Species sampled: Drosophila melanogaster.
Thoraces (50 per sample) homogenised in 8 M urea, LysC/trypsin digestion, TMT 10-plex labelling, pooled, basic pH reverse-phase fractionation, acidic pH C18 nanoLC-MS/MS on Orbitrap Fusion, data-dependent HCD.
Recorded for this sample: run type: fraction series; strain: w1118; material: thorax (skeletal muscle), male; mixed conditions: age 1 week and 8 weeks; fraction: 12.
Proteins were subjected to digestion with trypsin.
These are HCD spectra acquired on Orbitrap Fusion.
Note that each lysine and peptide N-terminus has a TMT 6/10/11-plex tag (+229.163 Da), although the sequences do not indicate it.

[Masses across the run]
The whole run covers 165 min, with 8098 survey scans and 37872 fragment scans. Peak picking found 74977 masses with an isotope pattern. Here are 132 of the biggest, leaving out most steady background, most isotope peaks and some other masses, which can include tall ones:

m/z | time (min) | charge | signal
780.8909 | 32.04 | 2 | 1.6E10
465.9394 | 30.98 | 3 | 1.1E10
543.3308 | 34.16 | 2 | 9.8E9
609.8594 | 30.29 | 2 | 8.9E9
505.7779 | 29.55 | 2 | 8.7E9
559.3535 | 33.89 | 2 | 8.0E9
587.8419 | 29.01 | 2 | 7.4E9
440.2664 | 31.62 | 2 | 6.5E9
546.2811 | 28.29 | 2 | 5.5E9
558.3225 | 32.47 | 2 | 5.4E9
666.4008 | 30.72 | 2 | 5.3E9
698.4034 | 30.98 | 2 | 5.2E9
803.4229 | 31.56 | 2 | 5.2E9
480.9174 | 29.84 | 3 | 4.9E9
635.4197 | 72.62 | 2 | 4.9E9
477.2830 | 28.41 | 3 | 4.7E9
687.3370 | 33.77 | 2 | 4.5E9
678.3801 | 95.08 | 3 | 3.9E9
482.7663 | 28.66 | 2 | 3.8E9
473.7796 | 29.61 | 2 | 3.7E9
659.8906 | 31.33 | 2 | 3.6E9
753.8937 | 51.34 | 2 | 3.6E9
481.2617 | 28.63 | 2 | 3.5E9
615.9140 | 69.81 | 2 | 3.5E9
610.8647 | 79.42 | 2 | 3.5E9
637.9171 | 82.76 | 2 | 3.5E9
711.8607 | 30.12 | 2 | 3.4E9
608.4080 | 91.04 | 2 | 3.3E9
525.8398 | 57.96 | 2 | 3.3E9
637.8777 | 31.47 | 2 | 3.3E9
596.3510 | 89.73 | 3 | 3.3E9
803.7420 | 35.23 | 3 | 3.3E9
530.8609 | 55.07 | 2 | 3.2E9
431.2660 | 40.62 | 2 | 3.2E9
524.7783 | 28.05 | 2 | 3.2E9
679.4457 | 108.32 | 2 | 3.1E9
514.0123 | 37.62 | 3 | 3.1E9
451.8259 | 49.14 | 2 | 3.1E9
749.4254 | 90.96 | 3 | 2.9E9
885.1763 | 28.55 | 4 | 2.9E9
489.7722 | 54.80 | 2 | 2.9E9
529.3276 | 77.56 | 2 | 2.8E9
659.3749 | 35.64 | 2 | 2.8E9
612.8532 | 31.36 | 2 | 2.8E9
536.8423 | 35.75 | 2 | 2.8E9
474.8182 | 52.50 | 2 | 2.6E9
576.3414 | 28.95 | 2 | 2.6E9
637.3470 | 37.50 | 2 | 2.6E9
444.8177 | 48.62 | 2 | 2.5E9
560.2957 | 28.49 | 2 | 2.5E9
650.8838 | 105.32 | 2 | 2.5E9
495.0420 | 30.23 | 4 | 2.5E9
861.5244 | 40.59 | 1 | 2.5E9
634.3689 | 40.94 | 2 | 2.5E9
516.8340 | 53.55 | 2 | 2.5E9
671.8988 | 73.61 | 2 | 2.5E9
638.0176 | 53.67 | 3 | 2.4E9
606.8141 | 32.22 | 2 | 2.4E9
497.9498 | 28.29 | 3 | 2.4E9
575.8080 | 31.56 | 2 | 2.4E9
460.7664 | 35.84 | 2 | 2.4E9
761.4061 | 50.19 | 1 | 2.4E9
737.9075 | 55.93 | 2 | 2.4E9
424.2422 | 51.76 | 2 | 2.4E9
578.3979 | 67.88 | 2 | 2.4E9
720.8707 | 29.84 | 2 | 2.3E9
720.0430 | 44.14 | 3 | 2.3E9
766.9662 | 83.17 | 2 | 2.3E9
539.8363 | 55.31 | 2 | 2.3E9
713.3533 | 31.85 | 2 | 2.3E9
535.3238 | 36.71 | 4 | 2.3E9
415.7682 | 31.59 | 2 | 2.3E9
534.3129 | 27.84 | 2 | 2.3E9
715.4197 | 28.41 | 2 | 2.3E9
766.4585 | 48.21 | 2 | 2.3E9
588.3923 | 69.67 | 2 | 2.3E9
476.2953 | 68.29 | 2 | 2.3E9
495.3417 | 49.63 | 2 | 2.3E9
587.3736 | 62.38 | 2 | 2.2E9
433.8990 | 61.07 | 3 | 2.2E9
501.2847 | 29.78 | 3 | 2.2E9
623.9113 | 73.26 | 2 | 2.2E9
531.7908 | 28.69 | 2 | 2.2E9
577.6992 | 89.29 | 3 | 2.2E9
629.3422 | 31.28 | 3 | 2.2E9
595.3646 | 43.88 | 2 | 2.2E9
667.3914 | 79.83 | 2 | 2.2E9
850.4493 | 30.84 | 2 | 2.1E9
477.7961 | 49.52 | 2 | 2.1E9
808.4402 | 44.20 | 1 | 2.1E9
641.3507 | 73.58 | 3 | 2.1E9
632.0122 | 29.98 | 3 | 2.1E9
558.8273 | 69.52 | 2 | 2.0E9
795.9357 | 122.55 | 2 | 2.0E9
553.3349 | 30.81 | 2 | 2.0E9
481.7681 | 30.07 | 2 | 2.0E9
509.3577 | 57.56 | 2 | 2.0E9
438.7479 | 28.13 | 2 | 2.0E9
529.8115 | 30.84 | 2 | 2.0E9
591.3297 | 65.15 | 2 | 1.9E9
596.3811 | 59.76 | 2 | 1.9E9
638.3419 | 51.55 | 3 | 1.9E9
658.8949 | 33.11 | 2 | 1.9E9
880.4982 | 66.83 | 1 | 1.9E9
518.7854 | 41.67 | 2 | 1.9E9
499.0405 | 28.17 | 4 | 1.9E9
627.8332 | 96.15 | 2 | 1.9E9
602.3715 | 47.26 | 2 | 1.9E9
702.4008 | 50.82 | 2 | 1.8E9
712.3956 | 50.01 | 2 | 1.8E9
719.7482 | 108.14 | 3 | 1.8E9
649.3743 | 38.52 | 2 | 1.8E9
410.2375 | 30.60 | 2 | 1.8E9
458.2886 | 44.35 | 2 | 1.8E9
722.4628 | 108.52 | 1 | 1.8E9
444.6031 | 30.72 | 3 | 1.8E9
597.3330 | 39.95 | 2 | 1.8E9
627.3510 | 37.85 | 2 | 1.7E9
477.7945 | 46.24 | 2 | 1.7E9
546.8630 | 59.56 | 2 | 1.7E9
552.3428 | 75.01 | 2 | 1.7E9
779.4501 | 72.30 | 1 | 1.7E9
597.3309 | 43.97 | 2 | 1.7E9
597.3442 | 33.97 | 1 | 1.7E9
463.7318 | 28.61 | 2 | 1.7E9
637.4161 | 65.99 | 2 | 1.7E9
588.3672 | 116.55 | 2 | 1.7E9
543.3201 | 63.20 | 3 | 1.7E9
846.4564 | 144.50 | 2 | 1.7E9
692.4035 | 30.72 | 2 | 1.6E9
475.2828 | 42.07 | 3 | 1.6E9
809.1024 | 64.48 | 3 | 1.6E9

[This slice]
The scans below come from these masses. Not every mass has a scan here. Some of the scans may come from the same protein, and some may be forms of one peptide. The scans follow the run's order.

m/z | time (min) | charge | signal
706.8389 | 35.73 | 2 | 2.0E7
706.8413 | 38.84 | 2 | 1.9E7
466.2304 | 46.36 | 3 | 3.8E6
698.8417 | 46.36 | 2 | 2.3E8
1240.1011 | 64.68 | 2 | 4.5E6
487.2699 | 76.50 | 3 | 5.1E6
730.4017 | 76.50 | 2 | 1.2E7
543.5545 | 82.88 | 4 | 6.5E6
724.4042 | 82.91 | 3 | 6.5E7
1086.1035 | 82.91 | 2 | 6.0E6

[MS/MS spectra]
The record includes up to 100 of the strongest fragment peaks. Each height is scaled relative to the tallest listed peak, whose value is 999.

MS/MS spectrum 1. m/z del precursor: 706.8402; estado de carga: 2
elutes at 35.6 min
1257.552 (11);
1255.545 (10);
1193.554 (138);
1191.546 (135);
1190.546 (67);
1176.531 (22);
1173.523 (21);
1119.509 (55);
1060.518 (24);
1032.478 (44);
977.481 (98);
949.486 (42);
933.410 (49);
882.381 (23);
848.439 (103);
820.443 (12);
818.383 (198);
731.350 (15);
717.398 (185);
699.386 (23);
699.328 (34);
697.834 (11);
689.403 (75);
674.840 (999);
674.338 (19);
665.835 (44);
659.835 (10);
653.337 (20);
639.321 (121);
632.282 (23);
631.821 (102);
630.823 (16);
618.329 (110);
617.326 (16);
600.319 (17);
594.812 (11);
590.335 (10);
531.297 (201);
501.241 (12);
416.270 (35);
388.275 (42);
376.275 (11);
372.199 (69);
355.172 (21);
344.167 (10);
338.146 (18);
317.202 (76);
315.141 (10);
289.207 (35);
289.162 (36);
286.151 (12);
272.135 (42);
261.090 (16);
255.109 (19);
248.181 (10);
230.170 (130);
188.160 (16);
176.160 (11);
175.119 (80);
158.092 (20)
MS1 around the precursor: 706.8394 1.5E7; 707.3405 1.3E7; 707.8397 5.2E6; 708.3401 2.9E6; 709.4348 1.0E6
Sequence: SVDSVMEM[+15.9949]NR
Assignment confidence: secure, 99%
Other contenders: none found
From: Disks large 1 tumor suppressor protein (dlg1, P31007)
Identified fragments: 175.119 [y1]; 289.162 [y2]; 882.381 [y7]; 317.202 [b1]; 416.270 [b2]; 531.297 [b3]; 618.329 [b4]; 717.398 [b5]; 848.439 [b6]; 977.481 [b7]; 158.092 [y1-NH3]; 272.135 [y2-NH3]; 372.199 [y3-CH4SO]; 501.241 [y4-CH4SO]; 632.282 [y5-CH4SO]; 731.350 [y6-CH4SO]; 818.383 [y7-CH4SO]; 933.410 [y8-CH4SO]; 1032.478 [y9-CH4SO]; 600.319 [b4-H2O]; 699.386 [b5-H2O]; 1060.518 [b8-CH4SO]; 289.207 [a1]; 388.275 [a2]; 590.335 [a4]; 689.403 [a5]; 820.443 [a6]; 949.486 [a7]; 674.840 [prec-CH4SO 2+]; 697.834 [prec-H2O 2+]; 230.170 [cleaved tag]

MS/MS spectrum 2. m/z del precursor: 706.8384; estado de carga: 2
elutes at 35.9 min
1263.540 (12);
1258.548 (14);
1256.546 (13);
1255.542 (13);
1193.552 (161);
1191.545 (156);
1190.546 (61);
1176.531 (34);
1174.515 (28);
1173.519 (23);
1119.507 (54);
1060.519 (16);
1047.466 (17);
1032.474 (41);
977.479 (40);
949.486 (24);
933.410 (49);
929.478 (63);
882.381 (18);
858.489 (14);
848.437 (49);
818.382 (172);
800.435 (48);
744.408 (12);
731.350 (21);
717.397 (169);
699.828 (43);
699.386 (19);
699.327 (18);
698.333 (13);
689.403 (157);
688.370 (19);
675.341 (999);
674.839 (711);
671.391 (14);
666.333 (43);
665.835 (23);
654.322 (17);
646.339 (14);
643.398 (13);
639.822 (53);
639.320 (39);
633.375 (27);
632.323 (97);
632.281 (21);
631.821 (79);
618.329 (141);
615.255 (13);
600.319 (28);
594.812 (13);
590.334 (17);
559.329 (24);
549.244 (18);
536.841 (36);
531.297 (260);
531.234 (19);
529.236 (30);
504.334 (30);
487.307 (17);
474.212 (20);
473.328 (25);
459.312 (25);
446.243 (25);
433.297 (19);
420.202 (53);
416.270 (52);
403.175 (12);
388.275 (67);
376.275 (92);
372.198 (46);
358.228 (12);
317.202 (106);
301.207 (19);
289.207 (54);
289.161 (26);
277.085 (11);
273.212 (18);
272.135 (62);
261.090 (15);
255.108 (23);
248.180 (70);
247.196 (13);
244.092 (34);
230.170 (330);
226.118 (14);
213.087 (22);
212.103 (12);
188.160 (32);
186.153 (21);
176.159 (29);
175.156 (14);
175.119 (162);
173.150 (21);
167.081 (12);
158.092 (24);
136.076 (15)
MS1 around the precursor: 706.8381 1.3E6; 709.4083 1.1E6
Same precursor as scan 1 and at about the same time. A modification may sit on another residue here, which would move the fragments between the two sites. Shared peaks include scan 1's b1, b2, b3, b4, b5, y1, y2 and y7.
Sequence: SVDSVM[+15.9949]EMNR
Assignment confidence: secure, 98%
Other contenders: none found
From: Disks large 1 tumor suppressor protein (dlg1, P31007)
Identified fragments: 175.119 [y1]; 289.161 [y2]; 420.202 [y3]; 549.244 [y4]; 882.381 [y7]; 317.202 [b1]; 416.270 [b2]; 531.297 [b3]; 618.329 [b4]; 717.397 [b5]; 158.092 [y1-NH3]; 272.135 [y2-NH3]; 403.175 [y3-NH3]; 531.234 [y4-H2O]; 632.281 [y5-CH4SO]; 731.350 [y6-CH4SO]; 818.382 [y7-CH4SO]; 933.410 [y8-CH4SO]; 1032.474 [y9-CH4SO]; 600.319 [b4-H2O]; 699.386 [b5-H2O]; 800.435 [b6-CH4SO]; 929.478 [b7-CH4SO]; 1060.519 [b8-CH4SO]; 289.207 [a1]; 388.275 [a2]; 590.334 [a4]; 689.403 [a5]; 674.839 [prec-CH4SO 2+]; 230.170 [cleaved tag]; 675.341 [prec-CH4SO 2+ isotope]

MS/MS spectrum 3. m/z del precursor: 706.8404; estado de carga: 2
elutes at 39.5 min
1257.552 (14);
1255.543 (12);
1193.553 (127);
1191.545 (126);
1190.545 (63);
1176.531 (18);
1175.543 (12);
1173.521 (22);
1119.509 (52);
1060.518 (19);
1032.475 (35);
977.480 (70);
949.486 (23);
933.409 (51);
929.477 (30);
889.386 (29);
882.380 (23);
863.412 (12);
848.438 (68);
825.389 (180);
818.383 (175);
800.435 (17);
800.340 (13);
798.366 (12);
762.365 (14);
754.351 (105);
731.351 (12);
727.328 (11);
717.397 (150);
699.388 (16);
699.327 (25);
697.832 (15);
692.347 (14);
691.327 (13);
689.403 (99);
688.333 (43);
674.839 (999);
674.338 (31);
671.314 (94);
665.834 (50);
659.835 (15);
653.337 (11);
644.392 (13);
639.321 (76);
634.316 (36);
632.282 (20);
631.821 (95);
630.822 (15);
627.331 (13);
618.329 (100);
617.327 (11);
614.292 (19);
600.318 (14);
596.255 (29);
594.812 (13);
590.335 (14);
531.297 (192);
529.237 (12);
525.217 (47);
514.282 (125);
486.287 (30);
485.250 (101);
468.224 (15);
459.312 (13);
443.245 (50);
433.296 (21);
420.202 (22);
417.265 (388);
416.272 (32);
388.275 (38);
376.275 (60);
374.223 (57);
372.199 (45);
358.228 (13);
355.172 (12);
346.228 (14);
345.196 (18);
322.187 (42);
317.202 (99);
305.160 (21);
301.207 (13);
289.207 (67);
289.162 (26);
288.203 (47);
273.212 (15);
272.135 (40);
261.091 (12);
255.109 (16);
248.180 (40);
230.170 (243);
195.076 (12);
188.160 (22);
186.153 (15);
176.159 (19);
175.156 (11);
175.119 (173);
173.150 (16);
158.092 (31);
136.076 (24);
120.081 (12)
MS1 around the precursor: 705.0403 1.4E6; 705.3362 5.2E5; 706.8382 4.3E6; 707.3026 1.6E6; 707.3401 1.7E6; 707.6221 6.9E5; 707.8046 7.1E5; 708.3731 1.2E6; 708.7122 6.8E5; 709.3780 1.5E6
The same precursor as scan 1, but 4 min later. The peaks in common include scan 1's b3, b4, b5, b6, b7, y1, y2 and y7.
Sequence: SVDSVMEM[+15.9949]NR
Assignment confidence: probable, 90%
Other contenders: SVDSVM[+15.9949]EMNR [outside chance, 5%]
From: Disks large 1 tumor suppressor protein (dlg1, P31007)
Identified fragments, assuming the first: 175.119 [y1]; 289.162 [y2]; 882.380 [y7]; 317.202 [b1]; 416.272 [b2]; 531.297 [b3]; 618.329 [b4]; 717.397 [b5]; 848.438 [b6]; 977.480 [b7]; 158.092 [y1-NH3]; 272.135 [y2-NH3]; 372.199 [y3-CH4SO]; 632.282 [y5-CH4SO]; 731.351 [y6-CH4SO]; 818.383 [y7-CH4SO]; 933.409 [y8-CH4SO]; 1032.475 [y9-CH4SO]; 600.318 [b4-H2O]; 699.388 [b5-H2O]; 1060.518 [b8-CH4SO]; 289.207 [a1]; 388.275 [a2]; 590.335 [a4]; 689.403 [a5]; 949.486 [a7]; 674.839 [prec-CH4SO 2+]; 697.832 [prec-H2O 2+]; 230.170 [cleaved tag]

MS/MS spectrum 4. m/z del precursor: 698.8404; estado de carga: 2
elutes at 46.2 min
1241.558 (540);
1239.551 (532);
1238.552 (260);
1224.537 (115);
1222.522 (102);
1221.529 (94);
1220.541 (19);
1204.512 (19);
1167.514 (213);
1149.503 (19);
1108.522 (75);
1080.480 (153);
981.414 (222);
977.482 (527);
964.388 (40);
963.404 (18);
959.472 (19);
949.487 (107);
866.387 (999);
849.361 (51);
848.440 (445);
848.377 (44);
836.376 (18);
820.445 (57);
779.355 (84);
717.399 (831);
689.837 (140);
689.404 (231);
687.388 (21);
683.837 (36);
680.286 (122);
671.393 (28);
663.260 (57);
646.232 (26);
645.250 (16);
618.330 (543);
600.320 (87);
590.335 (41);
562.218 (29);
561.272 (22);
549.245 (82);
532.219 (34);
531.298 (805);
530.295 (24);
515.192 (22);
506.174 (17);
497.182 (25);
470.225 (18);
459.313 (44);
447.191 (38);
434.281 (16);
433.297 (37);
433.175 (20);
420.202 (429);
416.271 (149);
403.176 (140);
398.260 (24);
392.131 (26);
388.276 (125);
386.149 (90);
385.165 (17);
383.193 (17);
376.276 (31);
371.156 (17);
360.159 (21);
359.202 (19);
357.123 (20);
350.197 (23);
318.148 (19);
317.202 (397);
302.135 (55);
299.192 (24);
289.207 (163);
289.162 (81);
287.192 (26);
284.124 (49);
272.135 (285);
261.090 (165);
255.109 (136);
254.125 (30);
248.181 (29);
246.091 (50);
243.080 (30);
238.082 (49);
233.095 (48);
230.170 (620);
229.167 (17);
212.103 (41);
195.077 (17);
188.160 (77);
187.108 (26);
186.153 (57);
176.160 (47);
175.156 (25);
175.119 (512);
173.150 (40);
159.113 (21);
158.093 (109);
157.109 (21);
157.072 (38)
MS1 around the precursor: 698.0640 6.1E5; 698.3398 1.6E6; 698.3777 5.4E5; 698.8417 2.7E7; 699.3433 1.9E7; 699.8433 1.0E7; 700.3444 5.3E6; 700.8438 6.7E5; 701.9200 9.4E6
Relative to scan 2, this peptide measures about 16.00 Da lighter. Recurring here: scan 2's b2, b3, b4, b5, y1, y2, y3 and y4. Shifted by that mass: that scan's y7 to 866.387.
Sequence: SVDSVMEMNR
Assignment confidence: secure, 99%
Other contenders: none found
From: Disks large 1 tumor suppressor protein (dlg1, P31007)
Identified fragments: 175.119 [y1]; 289.162 [y2]; 420.202 [y3]; 549.245 [y4]; 680.286 [y5]; 779.355 [y6]; 866.387 [y7]; 981.414 [y8]; 1080.480 [y9]; 317.202 [b1]; 416.271 [b2]; 531.298 [b3]; 618.330 [b4]; 717.399 [b5]; 848.440 [b6]; 977.482 [b7]; 1108.522 [b8]; 157.109 [y1-H2O]; 158.093 [y1-NH3]; 272.135 [y2-NH3]; 403.176 [y3-NH3]; 532.219 [y4-NH3]; 663.260 [y5-NH3]; 848.377 [y7-H2O]; 849.361 [y7-NH3]; 963.404 [y8-H2O]; 964.388 [y8-NH3]; 398.260 [b2-H2O]; 600.320 [b4-H2O]; 959.472 [b7-H2O]; 289.207 [a1]; 388.276 [a2]; 590.335 [a4]; 689.404 [a5]; 820.445 [a6]; 949.487 [a7]; 689.837 [prec-H2O 2+]; 159.113 [internal-SV-CO]; 187.108 [internal-SV]; 233.095 [internal-ME-CO]; 243.080 [internal-ME-H2O]; 246.091 [internal-MN]; 261.090 [internal-ME]; 284.124 [internal-VDS-H2O]; 302.135 [internal-VDS]; 318.148 [internal-SVM]; 360.159 [internal-VME]; 392.131 [internal-MEM]; 433.175 [internal-DSVM]; 447.191 [internal-SVME]; 506.174 [internal-MEMN]; 230.170 [cleaved tag]

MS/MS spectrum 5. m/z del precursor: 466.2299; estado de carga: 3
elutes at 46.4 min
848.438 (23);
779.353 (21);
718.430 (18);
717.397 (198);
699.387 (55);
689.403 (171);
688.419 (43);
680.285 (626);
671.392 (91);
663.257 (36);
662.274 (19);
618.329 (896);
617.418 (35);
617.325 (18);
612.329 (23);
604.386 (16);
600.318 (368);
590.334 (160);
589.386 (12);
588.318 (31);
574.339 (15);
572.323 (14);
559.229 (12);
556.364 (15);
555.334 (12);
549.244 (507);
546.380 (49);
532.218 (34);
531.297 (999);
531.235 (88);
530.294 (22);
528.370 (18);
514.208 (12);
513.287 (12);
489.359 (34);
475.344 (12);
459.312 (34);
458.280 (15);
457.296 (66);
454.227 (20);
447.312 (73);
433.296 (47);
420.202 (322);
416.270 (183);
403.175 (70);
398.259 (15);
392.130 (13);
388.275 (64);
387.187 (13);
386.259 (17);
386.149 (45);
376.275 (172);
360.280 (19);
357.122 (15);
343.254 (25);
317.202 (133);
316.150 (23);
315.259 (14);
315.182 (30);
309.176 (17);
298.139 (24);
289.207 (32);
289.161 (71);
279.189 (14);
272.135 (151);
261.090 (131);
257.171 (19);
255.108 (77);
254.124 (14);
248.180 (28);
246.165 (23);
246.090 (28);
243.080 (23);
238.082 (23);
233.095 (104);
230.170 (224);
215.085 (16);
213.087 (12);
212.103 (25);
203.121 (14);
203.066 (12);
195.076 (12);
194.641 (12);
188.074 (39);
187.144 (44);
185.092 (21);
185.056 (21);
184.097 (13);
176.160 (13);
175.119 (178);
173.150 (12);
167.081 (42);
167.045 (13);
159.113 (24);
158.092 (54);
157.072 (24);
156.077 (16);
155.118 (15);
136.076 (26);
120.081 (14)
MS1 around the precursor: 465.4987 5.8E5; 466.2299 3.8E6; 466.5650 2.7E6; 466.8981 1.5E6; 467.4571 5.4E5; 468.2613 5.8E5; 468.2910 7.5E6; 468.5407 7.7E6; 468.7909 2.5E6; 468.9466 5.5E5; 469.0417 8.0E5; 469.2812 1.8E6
Same neutral mass as scan 4, in a different charge state and at about the same time. Recurring here: scan 4's b5, b6, y1, y2, y3, y4, y5 and y6.
Sequence: SVDSVMEMNR
Assignment confidence: secure, 99%
Other contenders: none found
From: Disks large 1 tumor suppressor protein (dlg1, P31007)
Identified fragments: 175.119 [y1]; 289.161 [y2]; 420.202 [y3]; 549.244 [y4]; 680.285 [y5]; 779.353 [y6]; 317.202 [b1]; 416.270 [b2]; 531.297 [b3]; 618.329 [b4]; 717.397 [b5]; 848.438 [b6]; 158.092 [y1-NH3]; 272.135 [y2-NH3]; 403.175 [y3-NH3]; 531.235 [y4-H2O]; 532.218 [y4-NH3]; 662.274 [y5-H2O]; 663.257 [y5-NH3]; 398.259 [b2-H2O]; 513.287 [b3-H2O]; 600.318 [b4-H2O]; 699.387 [b5-H2O]; 289.207 [a1]; 388.275 [a2]; 590.334 [a4]; 689.403 [a5]; 185.056 [internal-DS-H2O]; 203.066 [internal-DS]; 233.095 [internal-ME-CO]; 243.080 [internal-ME-H2O]; 246.090 [internal-MN]; 261.090 [internal-ME]; 392.130 [internal-MEM]; 230.170 [cleaved tag]

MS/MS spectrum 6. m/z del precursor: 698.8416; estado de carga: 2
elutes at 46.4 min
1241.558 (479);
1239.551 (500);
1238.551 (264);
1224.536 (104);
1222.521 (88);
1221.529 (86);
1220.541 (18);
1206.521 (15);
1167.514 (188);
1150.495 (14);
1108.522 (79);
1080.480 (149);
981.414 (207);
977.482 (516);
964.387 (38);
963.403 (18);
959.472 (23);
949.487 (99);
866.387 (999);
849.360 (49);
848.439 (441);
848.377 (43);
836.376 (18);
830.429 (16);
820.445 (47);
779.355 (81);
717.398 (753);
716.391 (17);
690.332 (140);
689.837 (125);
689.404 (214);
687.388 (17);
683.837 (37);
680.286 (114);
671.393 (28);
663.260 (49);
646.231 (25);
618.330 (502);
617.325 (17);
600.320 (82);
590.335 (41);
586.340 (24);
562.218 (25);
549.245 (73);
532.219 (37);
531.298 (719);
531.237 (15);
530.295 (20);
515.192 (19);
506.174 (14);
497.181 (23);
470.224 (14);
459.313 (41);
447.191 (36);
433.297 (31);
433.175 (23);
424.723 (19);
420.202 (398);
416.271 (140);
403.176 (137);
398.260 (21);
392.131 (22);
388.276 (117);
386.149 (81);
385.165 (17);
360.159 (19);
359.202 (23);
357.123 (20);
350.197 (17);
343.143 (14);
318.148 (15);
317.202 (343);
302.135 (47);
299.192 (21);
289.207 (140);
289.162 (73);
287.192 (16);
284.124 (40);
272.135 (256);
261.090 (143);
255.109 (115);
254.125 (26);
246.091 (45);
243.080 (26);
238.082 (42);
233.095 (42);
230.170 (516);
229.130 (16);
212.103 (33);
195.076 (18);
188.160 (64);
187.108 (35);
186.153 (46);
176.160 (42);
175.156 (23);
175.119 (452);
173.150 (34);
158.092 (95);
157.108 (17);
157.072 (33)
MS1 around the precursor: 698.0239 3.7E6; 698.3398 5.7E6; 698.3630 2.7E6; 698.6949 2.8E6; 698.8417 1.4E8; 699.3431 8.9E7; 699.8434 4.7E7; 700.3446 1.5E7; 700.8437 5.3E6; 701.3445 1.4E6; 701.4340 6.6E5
Same neutral mass as scan 5, in a different charge state and at about the same time. Shared peaks include that scan's b5, b6, y1, y2, y3, y4, y5 and y6.
Sequence: SVDSVMEMNR
Assignment confidence: secure, 99%
Other contenders: none found
From: Disks large 1 tumor suppressor protein (dlg1, P31007)
Identified fragments: 175.119 [y1]; 289.162 [y2]; 420.202 [y3]; 549.245 [y4]; 680.286 [y5]; 779.355 [y6]; 866.387 [y7]; 981.414 [y8]; 1080.480 [y9]; 317.202 [b1]; 416.271 [b2]; 531.298 [b3]; 618.330 [b4]; 717.398 [b5]; 848.439 [b6]; 977.482 [b7]; 1108.522 [b8]; 157.108 [y1-H2O]; 158.092 [y1-NH3]; 272.135 [y2-NH3]; 403.176 [y3-NH3]; 531.237 [y4-H2O]; 532.219 [y4-NH3]; 663.260 [y5-NH3]; 848.377 [y7-H2O]; 849.360 [y7-NH3]; 963.403 [y8-H2O]; 964.387 [y8-NH3]; 398.260 [b2-H2O]; 600.320 [b4-H2O]; 830.429 [b6-H2O]; 959.472 [b7-H2O]; 289.207 [a1]; 388.276 [a2]; 590.335 [a4]; 689.404 [a5]; 820.445 [a6]; 949.487 [a7]; 689.837 [prec-H2O 2+]; 690.332 [prec-NH3 2+]; 187.108 [internal-SV]; 233.095 [internal-ME-CO]; 243.080 [internal-ME-H2O]; 246.091 [internal-MN]; 261.090 [internal-ME]; 284.124 [internal-VDS-H2O]; 302.135 [internal-VDS]; 318.148 [internal-SVM]; 360.159 [internal-VME]; 392.131 [internal-MEM]; 433.175 [internal-DSVM]; 447.191 [internal-SVME]; 506.174 [internal-MEMN]; 230.170 [cleaved tag]

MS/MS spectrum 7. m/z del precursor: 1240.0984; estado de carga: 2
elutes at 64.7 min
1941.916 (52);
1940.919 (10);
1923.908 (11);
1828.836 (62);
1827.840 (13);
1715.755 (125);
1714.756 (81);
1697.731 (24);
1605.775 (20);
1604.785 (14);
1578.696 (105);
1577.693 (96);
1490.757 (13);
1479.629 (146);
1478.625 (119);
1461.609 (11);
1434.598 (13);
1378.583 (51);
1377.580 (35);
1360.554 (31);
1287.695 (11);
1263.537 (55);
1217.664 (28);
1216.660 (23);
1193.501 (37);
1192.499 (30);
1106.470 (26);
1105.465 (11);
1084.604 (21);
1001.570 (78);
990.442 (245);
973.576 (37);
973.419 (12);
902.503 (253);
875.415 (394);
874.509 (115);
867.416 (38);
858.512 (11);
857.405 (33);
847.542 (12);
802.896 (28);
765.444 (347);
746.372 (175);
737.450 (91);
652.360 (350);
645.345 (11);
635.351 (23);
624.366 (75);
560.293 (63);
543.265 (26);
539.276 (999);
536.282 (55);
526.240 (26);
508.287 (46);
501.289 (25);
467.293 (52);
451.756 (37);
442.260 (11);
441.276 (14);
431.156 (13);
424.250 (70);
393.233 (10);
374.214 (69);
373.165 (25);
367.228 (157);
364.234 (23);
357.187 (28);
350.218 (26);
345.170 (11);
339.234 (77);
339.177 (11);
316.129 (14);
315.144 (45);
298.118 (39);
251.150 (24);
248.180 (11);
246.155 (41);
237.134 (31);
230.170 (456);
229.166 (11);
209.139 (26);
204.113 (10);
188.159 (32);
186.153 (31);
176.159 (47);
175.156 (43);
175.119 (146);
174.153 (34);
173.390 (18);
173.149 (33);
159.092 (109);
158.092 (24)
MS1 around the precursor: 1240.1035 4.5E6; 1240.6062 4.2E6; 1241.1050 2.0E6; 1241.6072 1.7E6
Sequence: HGDILHVTNASDDEWWQAR
Assignment confidence: secure, 99%
Other contenders: none found
From: Disks large 1 tumor suppressor protein (dlg1, P31007)
Identified fragments: 175.119 [y1]; 246.155 [y2]; 374.214 [y3]; 560.293 [y4]; 746.372 [y5]; 875.415 [y6]; 990.442 [y7]; 1105.465 [y8]; 1192.499 [y9]; 1263.537 [y10]; 1377.580 [y11]; 1478.625 [y12]; 1577.693 [y13]; 1714.756 [y14]; 1827.840 [y15]; 1940.919 [y16]; 367.228 [b1]; 424.250 [b2]; 539.276 [b3]; 652.360 [b4]; 765.444 [b5]; 902.503 [b6]; 1001.570 [b7]; 1216.660 [b9]; 1287.695 [b10]; 1604.785 [b13]; 802.896 [b13 2+]; 867.416 [b14 2+]; 158.092 [y1-NH3]; 357.187 [y3-NH3]; 543.265 [y4-NH3]; 857.405 [y6-H2O]; 973.419 [y7-NH3]; 1360.554 [y11-NH3]; 1461.609 [y12-NH3]; 1697.731 [y14-NH3]; 1923.908 [y16-NH3]; 1084.604 [b8-H2O]; 635.351 [b10-H2O 2+]; 339.234 [a1]; 624.366 [a4]; 737.450 [a5]; 874.509 [a6]; 973.576 [a7]; 209.139 [internal-HV-CO]; 237.134 [internal-HV]; 251.150 [internal-LH]; 298.118 [internal-EW-H2O]; 315.144 [internal-WQ]; 316.129 [internal-EW]; 345.170 [internal-WW-CO]; 350.218 [internal-LHV]; 364.234 [internal-ILH]; 373.165 [internal-WW]; 431.156 [internal-DEW]; 159.092 [imm. W]; 230.170 [cleaved tag]; 1193.501 [y9 isotope]; 1217.664 [b9 isotope]; 1378.583 [y11 isotope]; 1479.629 [y12 isotope]; 1578.696 [y13 isotope]; 1605.775 [b13 isotope]; 1715.755 [y14 isotope]

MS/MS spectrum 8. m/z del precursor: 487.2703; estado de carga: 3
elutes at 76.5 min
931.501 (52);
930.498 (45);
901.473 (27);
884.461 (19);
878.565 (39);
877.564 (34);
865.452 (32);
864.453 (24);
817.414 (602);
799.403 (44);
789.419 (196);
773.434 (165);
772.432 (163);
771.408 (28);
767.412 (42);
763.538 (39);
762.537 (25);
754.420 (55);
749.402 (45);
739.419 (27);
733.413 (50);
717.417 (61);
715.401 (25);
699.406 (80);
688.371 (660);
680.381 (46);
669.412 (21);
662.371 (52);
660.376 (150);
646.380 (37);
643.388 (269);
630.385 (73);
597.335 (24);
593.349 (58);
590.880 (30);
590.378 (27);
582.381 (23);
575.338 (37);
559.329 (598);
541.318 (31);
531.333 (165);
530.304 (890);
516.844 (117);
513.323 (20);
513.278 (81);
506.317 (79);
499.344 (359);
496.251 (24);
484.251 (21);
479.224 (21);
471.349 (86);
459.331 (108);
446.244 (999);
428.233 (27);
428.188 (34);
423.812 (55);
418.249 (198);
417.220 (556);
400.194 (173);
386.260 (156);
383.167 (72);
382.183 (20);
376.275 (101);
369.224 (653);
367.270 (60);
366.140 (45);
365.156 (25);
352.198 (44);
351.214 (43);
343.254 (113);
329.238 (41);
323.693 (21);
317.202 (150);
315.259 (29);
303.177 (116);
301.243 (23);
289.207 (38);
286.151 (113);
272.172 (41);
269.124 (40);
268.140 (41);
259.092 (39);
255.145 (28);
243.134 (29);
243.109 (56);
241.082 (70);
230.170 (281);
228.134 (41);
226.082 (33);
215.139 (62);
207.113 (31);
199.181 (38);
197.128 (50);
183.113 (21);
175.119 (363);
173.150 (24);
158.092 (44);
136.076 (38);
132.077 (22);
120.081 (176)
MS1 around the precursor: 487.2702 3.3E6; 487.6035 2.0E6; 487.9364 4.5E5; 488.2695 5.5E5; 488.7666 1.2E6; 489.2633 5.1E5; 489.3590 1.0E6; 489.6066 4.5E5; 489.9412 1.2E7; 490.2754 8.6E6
Sequence: SELEEILNQR
Assignment confidence: secure, 99%
Other contenders: none found
From: Disks large 1 tumor suppressor protein (dlg1, P31007)
Identified fragments: 175.119 [y1]; 303.177 [y2]; 417.220 [y3]; 530.304 [y4]; 643.388 [y5]; 772.432 [y6]; 901.473 [y7]; 317.202 [b1]; 446.244 [b2]; 559.329 [b3]; 688.371 [b4]; 817.414 [b5]; 930.498 [b6]; 158.092 [y1-NH3]; 286.151 [y2-NH3]; 400.194 [y3-NH3]; 513.278 [y4-NH3]; 754.420 [y6-H2O]; 428.233 [b2-H2O]; 541.318 [b3-H2O]; 799.403 [b5-H2O]; 289.207 [a1]; 418.249 [a2]; 531.333 [a3]; 660.376 [a4]; 789.419 [a5]; 215.139 [internal-EL-CO]; 228.134 [internal-LN]; 241.082 [internal-EE-H2O]; 243.109 [internal-NQ]; 243.134 [internal-EL]; 259.092 [internal-EE]; 230.170 [cleaved tag]; 931.501 [b6 isotope]

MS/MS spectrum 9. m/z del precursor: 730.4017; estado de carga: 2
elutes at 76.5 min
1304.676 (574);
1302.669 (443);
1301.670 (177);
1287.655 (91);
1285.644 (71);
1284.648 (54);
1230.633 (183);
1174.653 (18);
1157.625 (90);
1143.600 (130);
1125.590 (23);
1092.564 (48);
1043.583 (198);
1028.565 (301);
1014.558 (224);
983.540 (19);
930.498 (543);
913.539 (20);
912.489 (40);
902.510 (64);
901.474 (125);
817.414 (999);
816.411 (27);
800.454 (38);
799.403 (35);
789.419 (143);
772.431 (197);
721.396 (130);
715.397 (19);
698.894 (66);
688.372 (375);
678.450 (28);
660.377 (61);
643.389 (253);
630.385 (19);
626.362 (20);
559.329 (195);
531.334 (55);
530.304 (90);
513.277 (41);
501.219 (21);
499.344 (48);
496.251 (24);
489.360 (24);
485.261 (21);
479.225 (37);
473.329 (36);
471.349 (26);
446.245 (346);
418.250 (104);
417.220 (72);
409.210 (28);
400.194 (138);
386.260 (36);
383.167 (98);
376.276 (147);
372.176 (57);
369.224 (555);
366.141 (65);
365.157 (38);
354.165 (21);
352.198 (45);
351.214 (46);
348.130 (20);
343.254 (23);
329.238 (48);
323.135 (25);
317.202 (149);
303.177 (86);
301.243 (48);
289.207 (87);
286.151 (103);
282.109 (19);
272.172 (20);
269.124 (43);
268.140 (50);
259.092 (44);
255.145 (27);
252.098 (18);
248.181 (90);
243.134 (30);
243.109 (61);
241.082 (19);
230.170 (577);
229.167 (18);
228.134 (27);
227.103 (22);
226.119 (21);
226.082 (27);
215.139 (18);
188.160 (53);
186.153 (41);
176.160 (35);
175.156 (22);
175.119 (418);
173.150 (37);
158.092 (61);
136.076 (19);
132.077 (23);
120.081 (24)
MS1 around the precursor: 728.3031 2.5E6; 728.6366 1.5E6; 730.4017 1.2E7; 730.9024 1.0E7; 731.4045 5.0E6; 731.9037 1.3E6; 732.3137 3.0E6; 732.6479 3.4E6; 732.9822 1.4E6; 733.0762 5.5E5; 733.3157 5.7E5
The same neutral mass as scan 8, at another charge and at about the same time. The peaks in common include scan 8's b6, y1, y2, y3, y4, y5, y6 and y7.
Sequence: SELEEILNQR
Assignment confidence: secure, 99%
Other contenders: none found
From: Disks large 1 tumor suppressor protein (dlg1, P31007)
Identified fragments: 175.119 [y1]; 303.177 [y2]; 417.220 [y3]; 530.304 [y4]; 643.389 [y5]; 772.431 [y6]; 901.474 [y7]; 1014.558 [y8]; 1143.600 [y9]; 317.202 [b1]; 446.245 [b2]; 559.329 [b3]; 688.372 [b4]; 817.414 [b5]; 930.498 [b6]; 1043.583 [b7]; 1157.625 [b8]; 158.092 [y1-NH3]; 286.151 [y2-NH3]; 400.194 [y3-NH3]; 513.277 [y4-NH3]; 626.362 [y5-NH3]; 1125.590 [y9-H2O]; 799.403 [b5-H2O]; 912.489 [b6-H2O]; 289.207 [a1]; 418.250 [a2]; 531.334 [a3]; 660.377 [a4]; 789.419 [a5]; 721.396 [prec-H2O 2+]; 215.139 [internal-EL-CO]; 228.134 [internal-LN]; 241.082 [internal-EE-H2O]; 243.109 [internal-NQ]; 243.134 [internal-EL]; 259.092 [internal-EE]; 354.165 [internal-ELE-H2O]; 372.176 [internal-ELE]; 485.261 [internal-LEEI]; 501.219 [internal-ELEE]; 230.170 [cleaved tag]

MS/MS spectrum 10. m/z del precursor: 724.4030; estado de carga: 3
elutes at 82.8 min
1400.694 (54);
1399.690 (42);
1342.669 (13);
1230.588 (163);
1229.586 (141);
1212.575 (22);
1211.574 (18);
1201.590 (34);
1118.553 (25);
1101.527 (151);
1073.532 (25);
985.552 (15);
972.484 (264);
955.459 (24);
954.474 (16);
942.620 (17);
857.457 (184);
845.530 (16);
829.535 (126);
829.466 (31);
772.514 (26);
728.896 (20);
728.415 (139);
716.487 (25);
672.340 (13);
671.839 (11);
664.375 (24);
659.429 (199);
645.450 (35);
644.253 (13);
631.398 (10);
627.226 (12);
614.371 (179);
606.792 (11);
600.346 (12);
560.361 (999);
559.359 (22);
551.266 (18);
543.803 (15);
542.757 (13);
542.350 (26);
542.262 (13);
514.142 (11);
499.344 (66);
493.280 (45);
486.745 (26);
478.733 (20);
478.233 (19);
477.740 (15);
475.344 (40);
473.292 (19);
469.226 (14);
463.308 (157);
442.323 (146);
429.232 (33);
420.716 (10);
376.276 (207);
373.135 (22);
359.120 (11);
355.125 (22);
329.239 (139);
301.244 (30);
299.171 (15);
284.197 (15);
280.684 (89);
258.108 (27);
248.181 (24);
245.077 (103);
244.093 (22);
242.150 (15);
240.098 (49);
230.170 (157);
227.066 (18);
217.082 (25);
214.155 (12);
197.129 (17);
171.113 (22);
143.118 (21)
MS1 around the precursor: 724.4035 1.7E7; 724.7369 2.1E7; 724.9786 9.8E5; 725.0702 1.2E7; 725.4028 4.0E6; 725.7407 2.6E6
Sequence: VLGDNEDEQIGIVPSK
Assignment confidence: secure, 99%
Other contenders: none found
From: Disks large 1 tumor suppressor protein (dlg1, P31007)
Identified fragments: 376.276 [y1]; 463.308 [y2]; 560.361 [y3]; 280.684 [y3 2+]; 659.429 [y4]; 772.514 [y5]; 829.535 [y6]; 942.620 [y7]; 329.239 [b1]; 442.323 [b2]; 499.344 [b3]; 614.371 [b4]; 728.415 [b5]; 857.457 [b6]; 972.484 [b7]; 1101.527 [b8]; 1229.586 [b9]; 1342.669 [b10]; 1399.690 [b11]; 542.350 [y3-H2O]; 954.474 [b7-H2O]; 955.459 [b7-NH3]; 1211.574 [b9-H2O]; 301.244 [a1]; 829.466 [a6]; 1073.532 [a8]; 1201.590 [a9]; 143.118 [internal-LG-CO]; 171.113 [internal-LG]; 197.129 [internal-VP]; 214.155 [internal-QI-CO]; 217.082 [internal-ED-CO]; 227.066 [internal-ED-H2O]; 240.098 [internal-EQ-H2O]; 242.150 [internal-QI]; 244.093 [internal-NE]; 245.077 [internal-ED]; 258.108 [internal-EQ]; 284.197 [internal-IGI]; 299.171 [internal-QIG]; 355.125 [internal-DEQ-H2O]; 359.120 [internal-DNE]; 373.135 [internal-DEQ]; 230.170 [cleaved tag]; 1212.575 [b9-H2O isotope]; 1230.588 [b9 isotope]; 1400.694 [b11 isotope]

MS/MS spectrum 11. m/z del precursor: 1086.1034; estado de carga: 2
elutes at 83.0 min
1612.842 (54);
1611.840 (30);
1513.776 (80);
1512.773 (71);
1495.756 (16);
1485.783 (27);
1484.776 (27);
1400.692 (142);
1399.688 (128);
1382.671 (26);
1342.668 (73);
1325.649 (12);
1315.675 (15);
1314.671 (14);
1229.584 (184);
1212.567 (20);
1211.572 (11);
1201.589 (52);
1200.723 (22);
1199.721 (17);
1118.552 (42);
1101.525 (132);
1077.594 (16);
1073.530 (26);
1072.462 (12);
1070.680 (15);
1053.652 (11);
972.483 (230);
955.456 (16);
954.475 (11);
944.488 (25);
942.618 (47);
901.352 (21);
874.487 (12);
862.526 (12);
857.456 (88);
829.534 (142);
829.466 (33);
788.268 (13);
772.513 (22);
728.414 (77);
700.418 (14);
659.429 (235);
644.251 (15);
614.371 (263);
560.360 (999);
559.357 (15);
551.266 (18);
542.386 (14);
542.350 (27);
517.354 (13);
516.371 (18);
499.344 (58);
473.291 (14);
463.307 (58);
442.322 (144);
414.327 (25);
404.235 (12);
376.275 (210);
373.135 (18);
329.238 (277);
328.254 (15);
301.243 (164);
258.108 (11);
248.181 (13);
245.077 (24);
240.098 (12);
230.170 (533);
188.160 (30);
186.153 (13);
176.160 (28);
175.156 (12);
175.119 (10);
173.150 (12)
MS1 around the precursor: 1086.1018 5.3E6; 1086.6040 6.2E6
The same neutral mass as scan 10, at another charge and at about the same time. Shared peaks include scan 10's b11, y1, y2, y3, y4, y5, y6 and y7.
Sequence: VLGDNEDEQIGIVPSK
Assignment confidence: secure, 99%
Other contenders: none found
From: Disks large 1 tumor suppressor protein (dlg1, P31007)
Identified fragments: 376.275 [y1]; 463.307 [y2]; 560.360 [y3]; 659.429 [y4]; 772.513 [y5]; 829.534 [y6]; 942.618 [y7]; 1070.680 [y8]; 1199.721 [y9]; 329.238 [b1]; 442.322 [b2]; 499.344 [b3]; 614.371 [b4]; 728.414 [b5]; 857.456 [b6]; 972.483 [b7]; 1101.525 [b8]; 1229.584 [b9]; 1342.668 [b10]; 1399.688 [b11]; 1512.773 [b12]; 1611.840 [b13]; 542.350 [y3-H2O]; 1053.652 [y8-NH3]; 954.475 [b7-H2O]; 955.456 [b7-NH3]; 1211.572 [b9-H2O]; 1212.567 [b9-NH3]; 1325.649 [b10-NH3]; 1382.671 [b11-NH3]; 1495.756 [b12-NH3]; 301.243 [a1]; 414.327 [a2]; 700.418 [a5]; 829.466 [a6]; 944.488 [a7]; 1073.530 [a8]; 1201.589 [a9]; 1314.671 [a10]; 1484.776 [a12]; 1077.594 [prec-NH3 2+]; 240.098 [internal-EQ-H2O]; 245.077 [internal-ED]; 258.108 [internal-EQ]; 373.135 [internal-DEQ]; 230.170 [cleaved tag]; 1200.723 [y9 isotope]; 1315.675 [a10 isotope]; 1400.692 [b11 isotope]; 1485.783 [a12 isotope]; 1513.776 [b12 isotope]; 1612.842 [b13 isotope]

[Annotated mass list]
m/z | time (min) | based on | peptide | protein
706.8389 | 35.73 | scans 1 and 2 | SVDSVMEM[+15.9949]NR | dlg1
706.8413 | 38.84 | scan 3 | SVDSVMEM[+15.9949]NR (site uncertain) | dlg1
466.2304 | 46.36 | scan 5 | SVDSVMEMNR | dlg1
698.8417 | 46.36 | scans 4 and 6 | SVDSVMEMNR | dlg1
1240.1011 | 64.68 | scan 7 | HGDILHVTNASDDEWWQAR | dlg1
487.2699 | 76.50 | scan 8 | SELEEILNQR | dlg1
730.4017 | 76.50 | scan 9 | SELEEILNQR | dlg1
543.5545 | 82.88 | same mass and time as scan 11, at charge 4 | VLGDNEDEQIGIVPSK | dlg1
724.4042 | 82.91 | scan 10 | VLGDNEDEQIGIVPSK | dlg1
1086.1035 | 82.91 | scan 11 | VLGDNEDEQIGIVPSK | dlg1

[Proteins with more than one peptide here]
- Scans 1, 2, 3, 4, 5, 6, 7, 8, 9, 10 and 11: 4 peptides of Disks large 1 tumor suppressor protein (dlg1, P31007). These scans cover residues 145-154, 648-666, 668-683 and 900-909 of its 970 residues.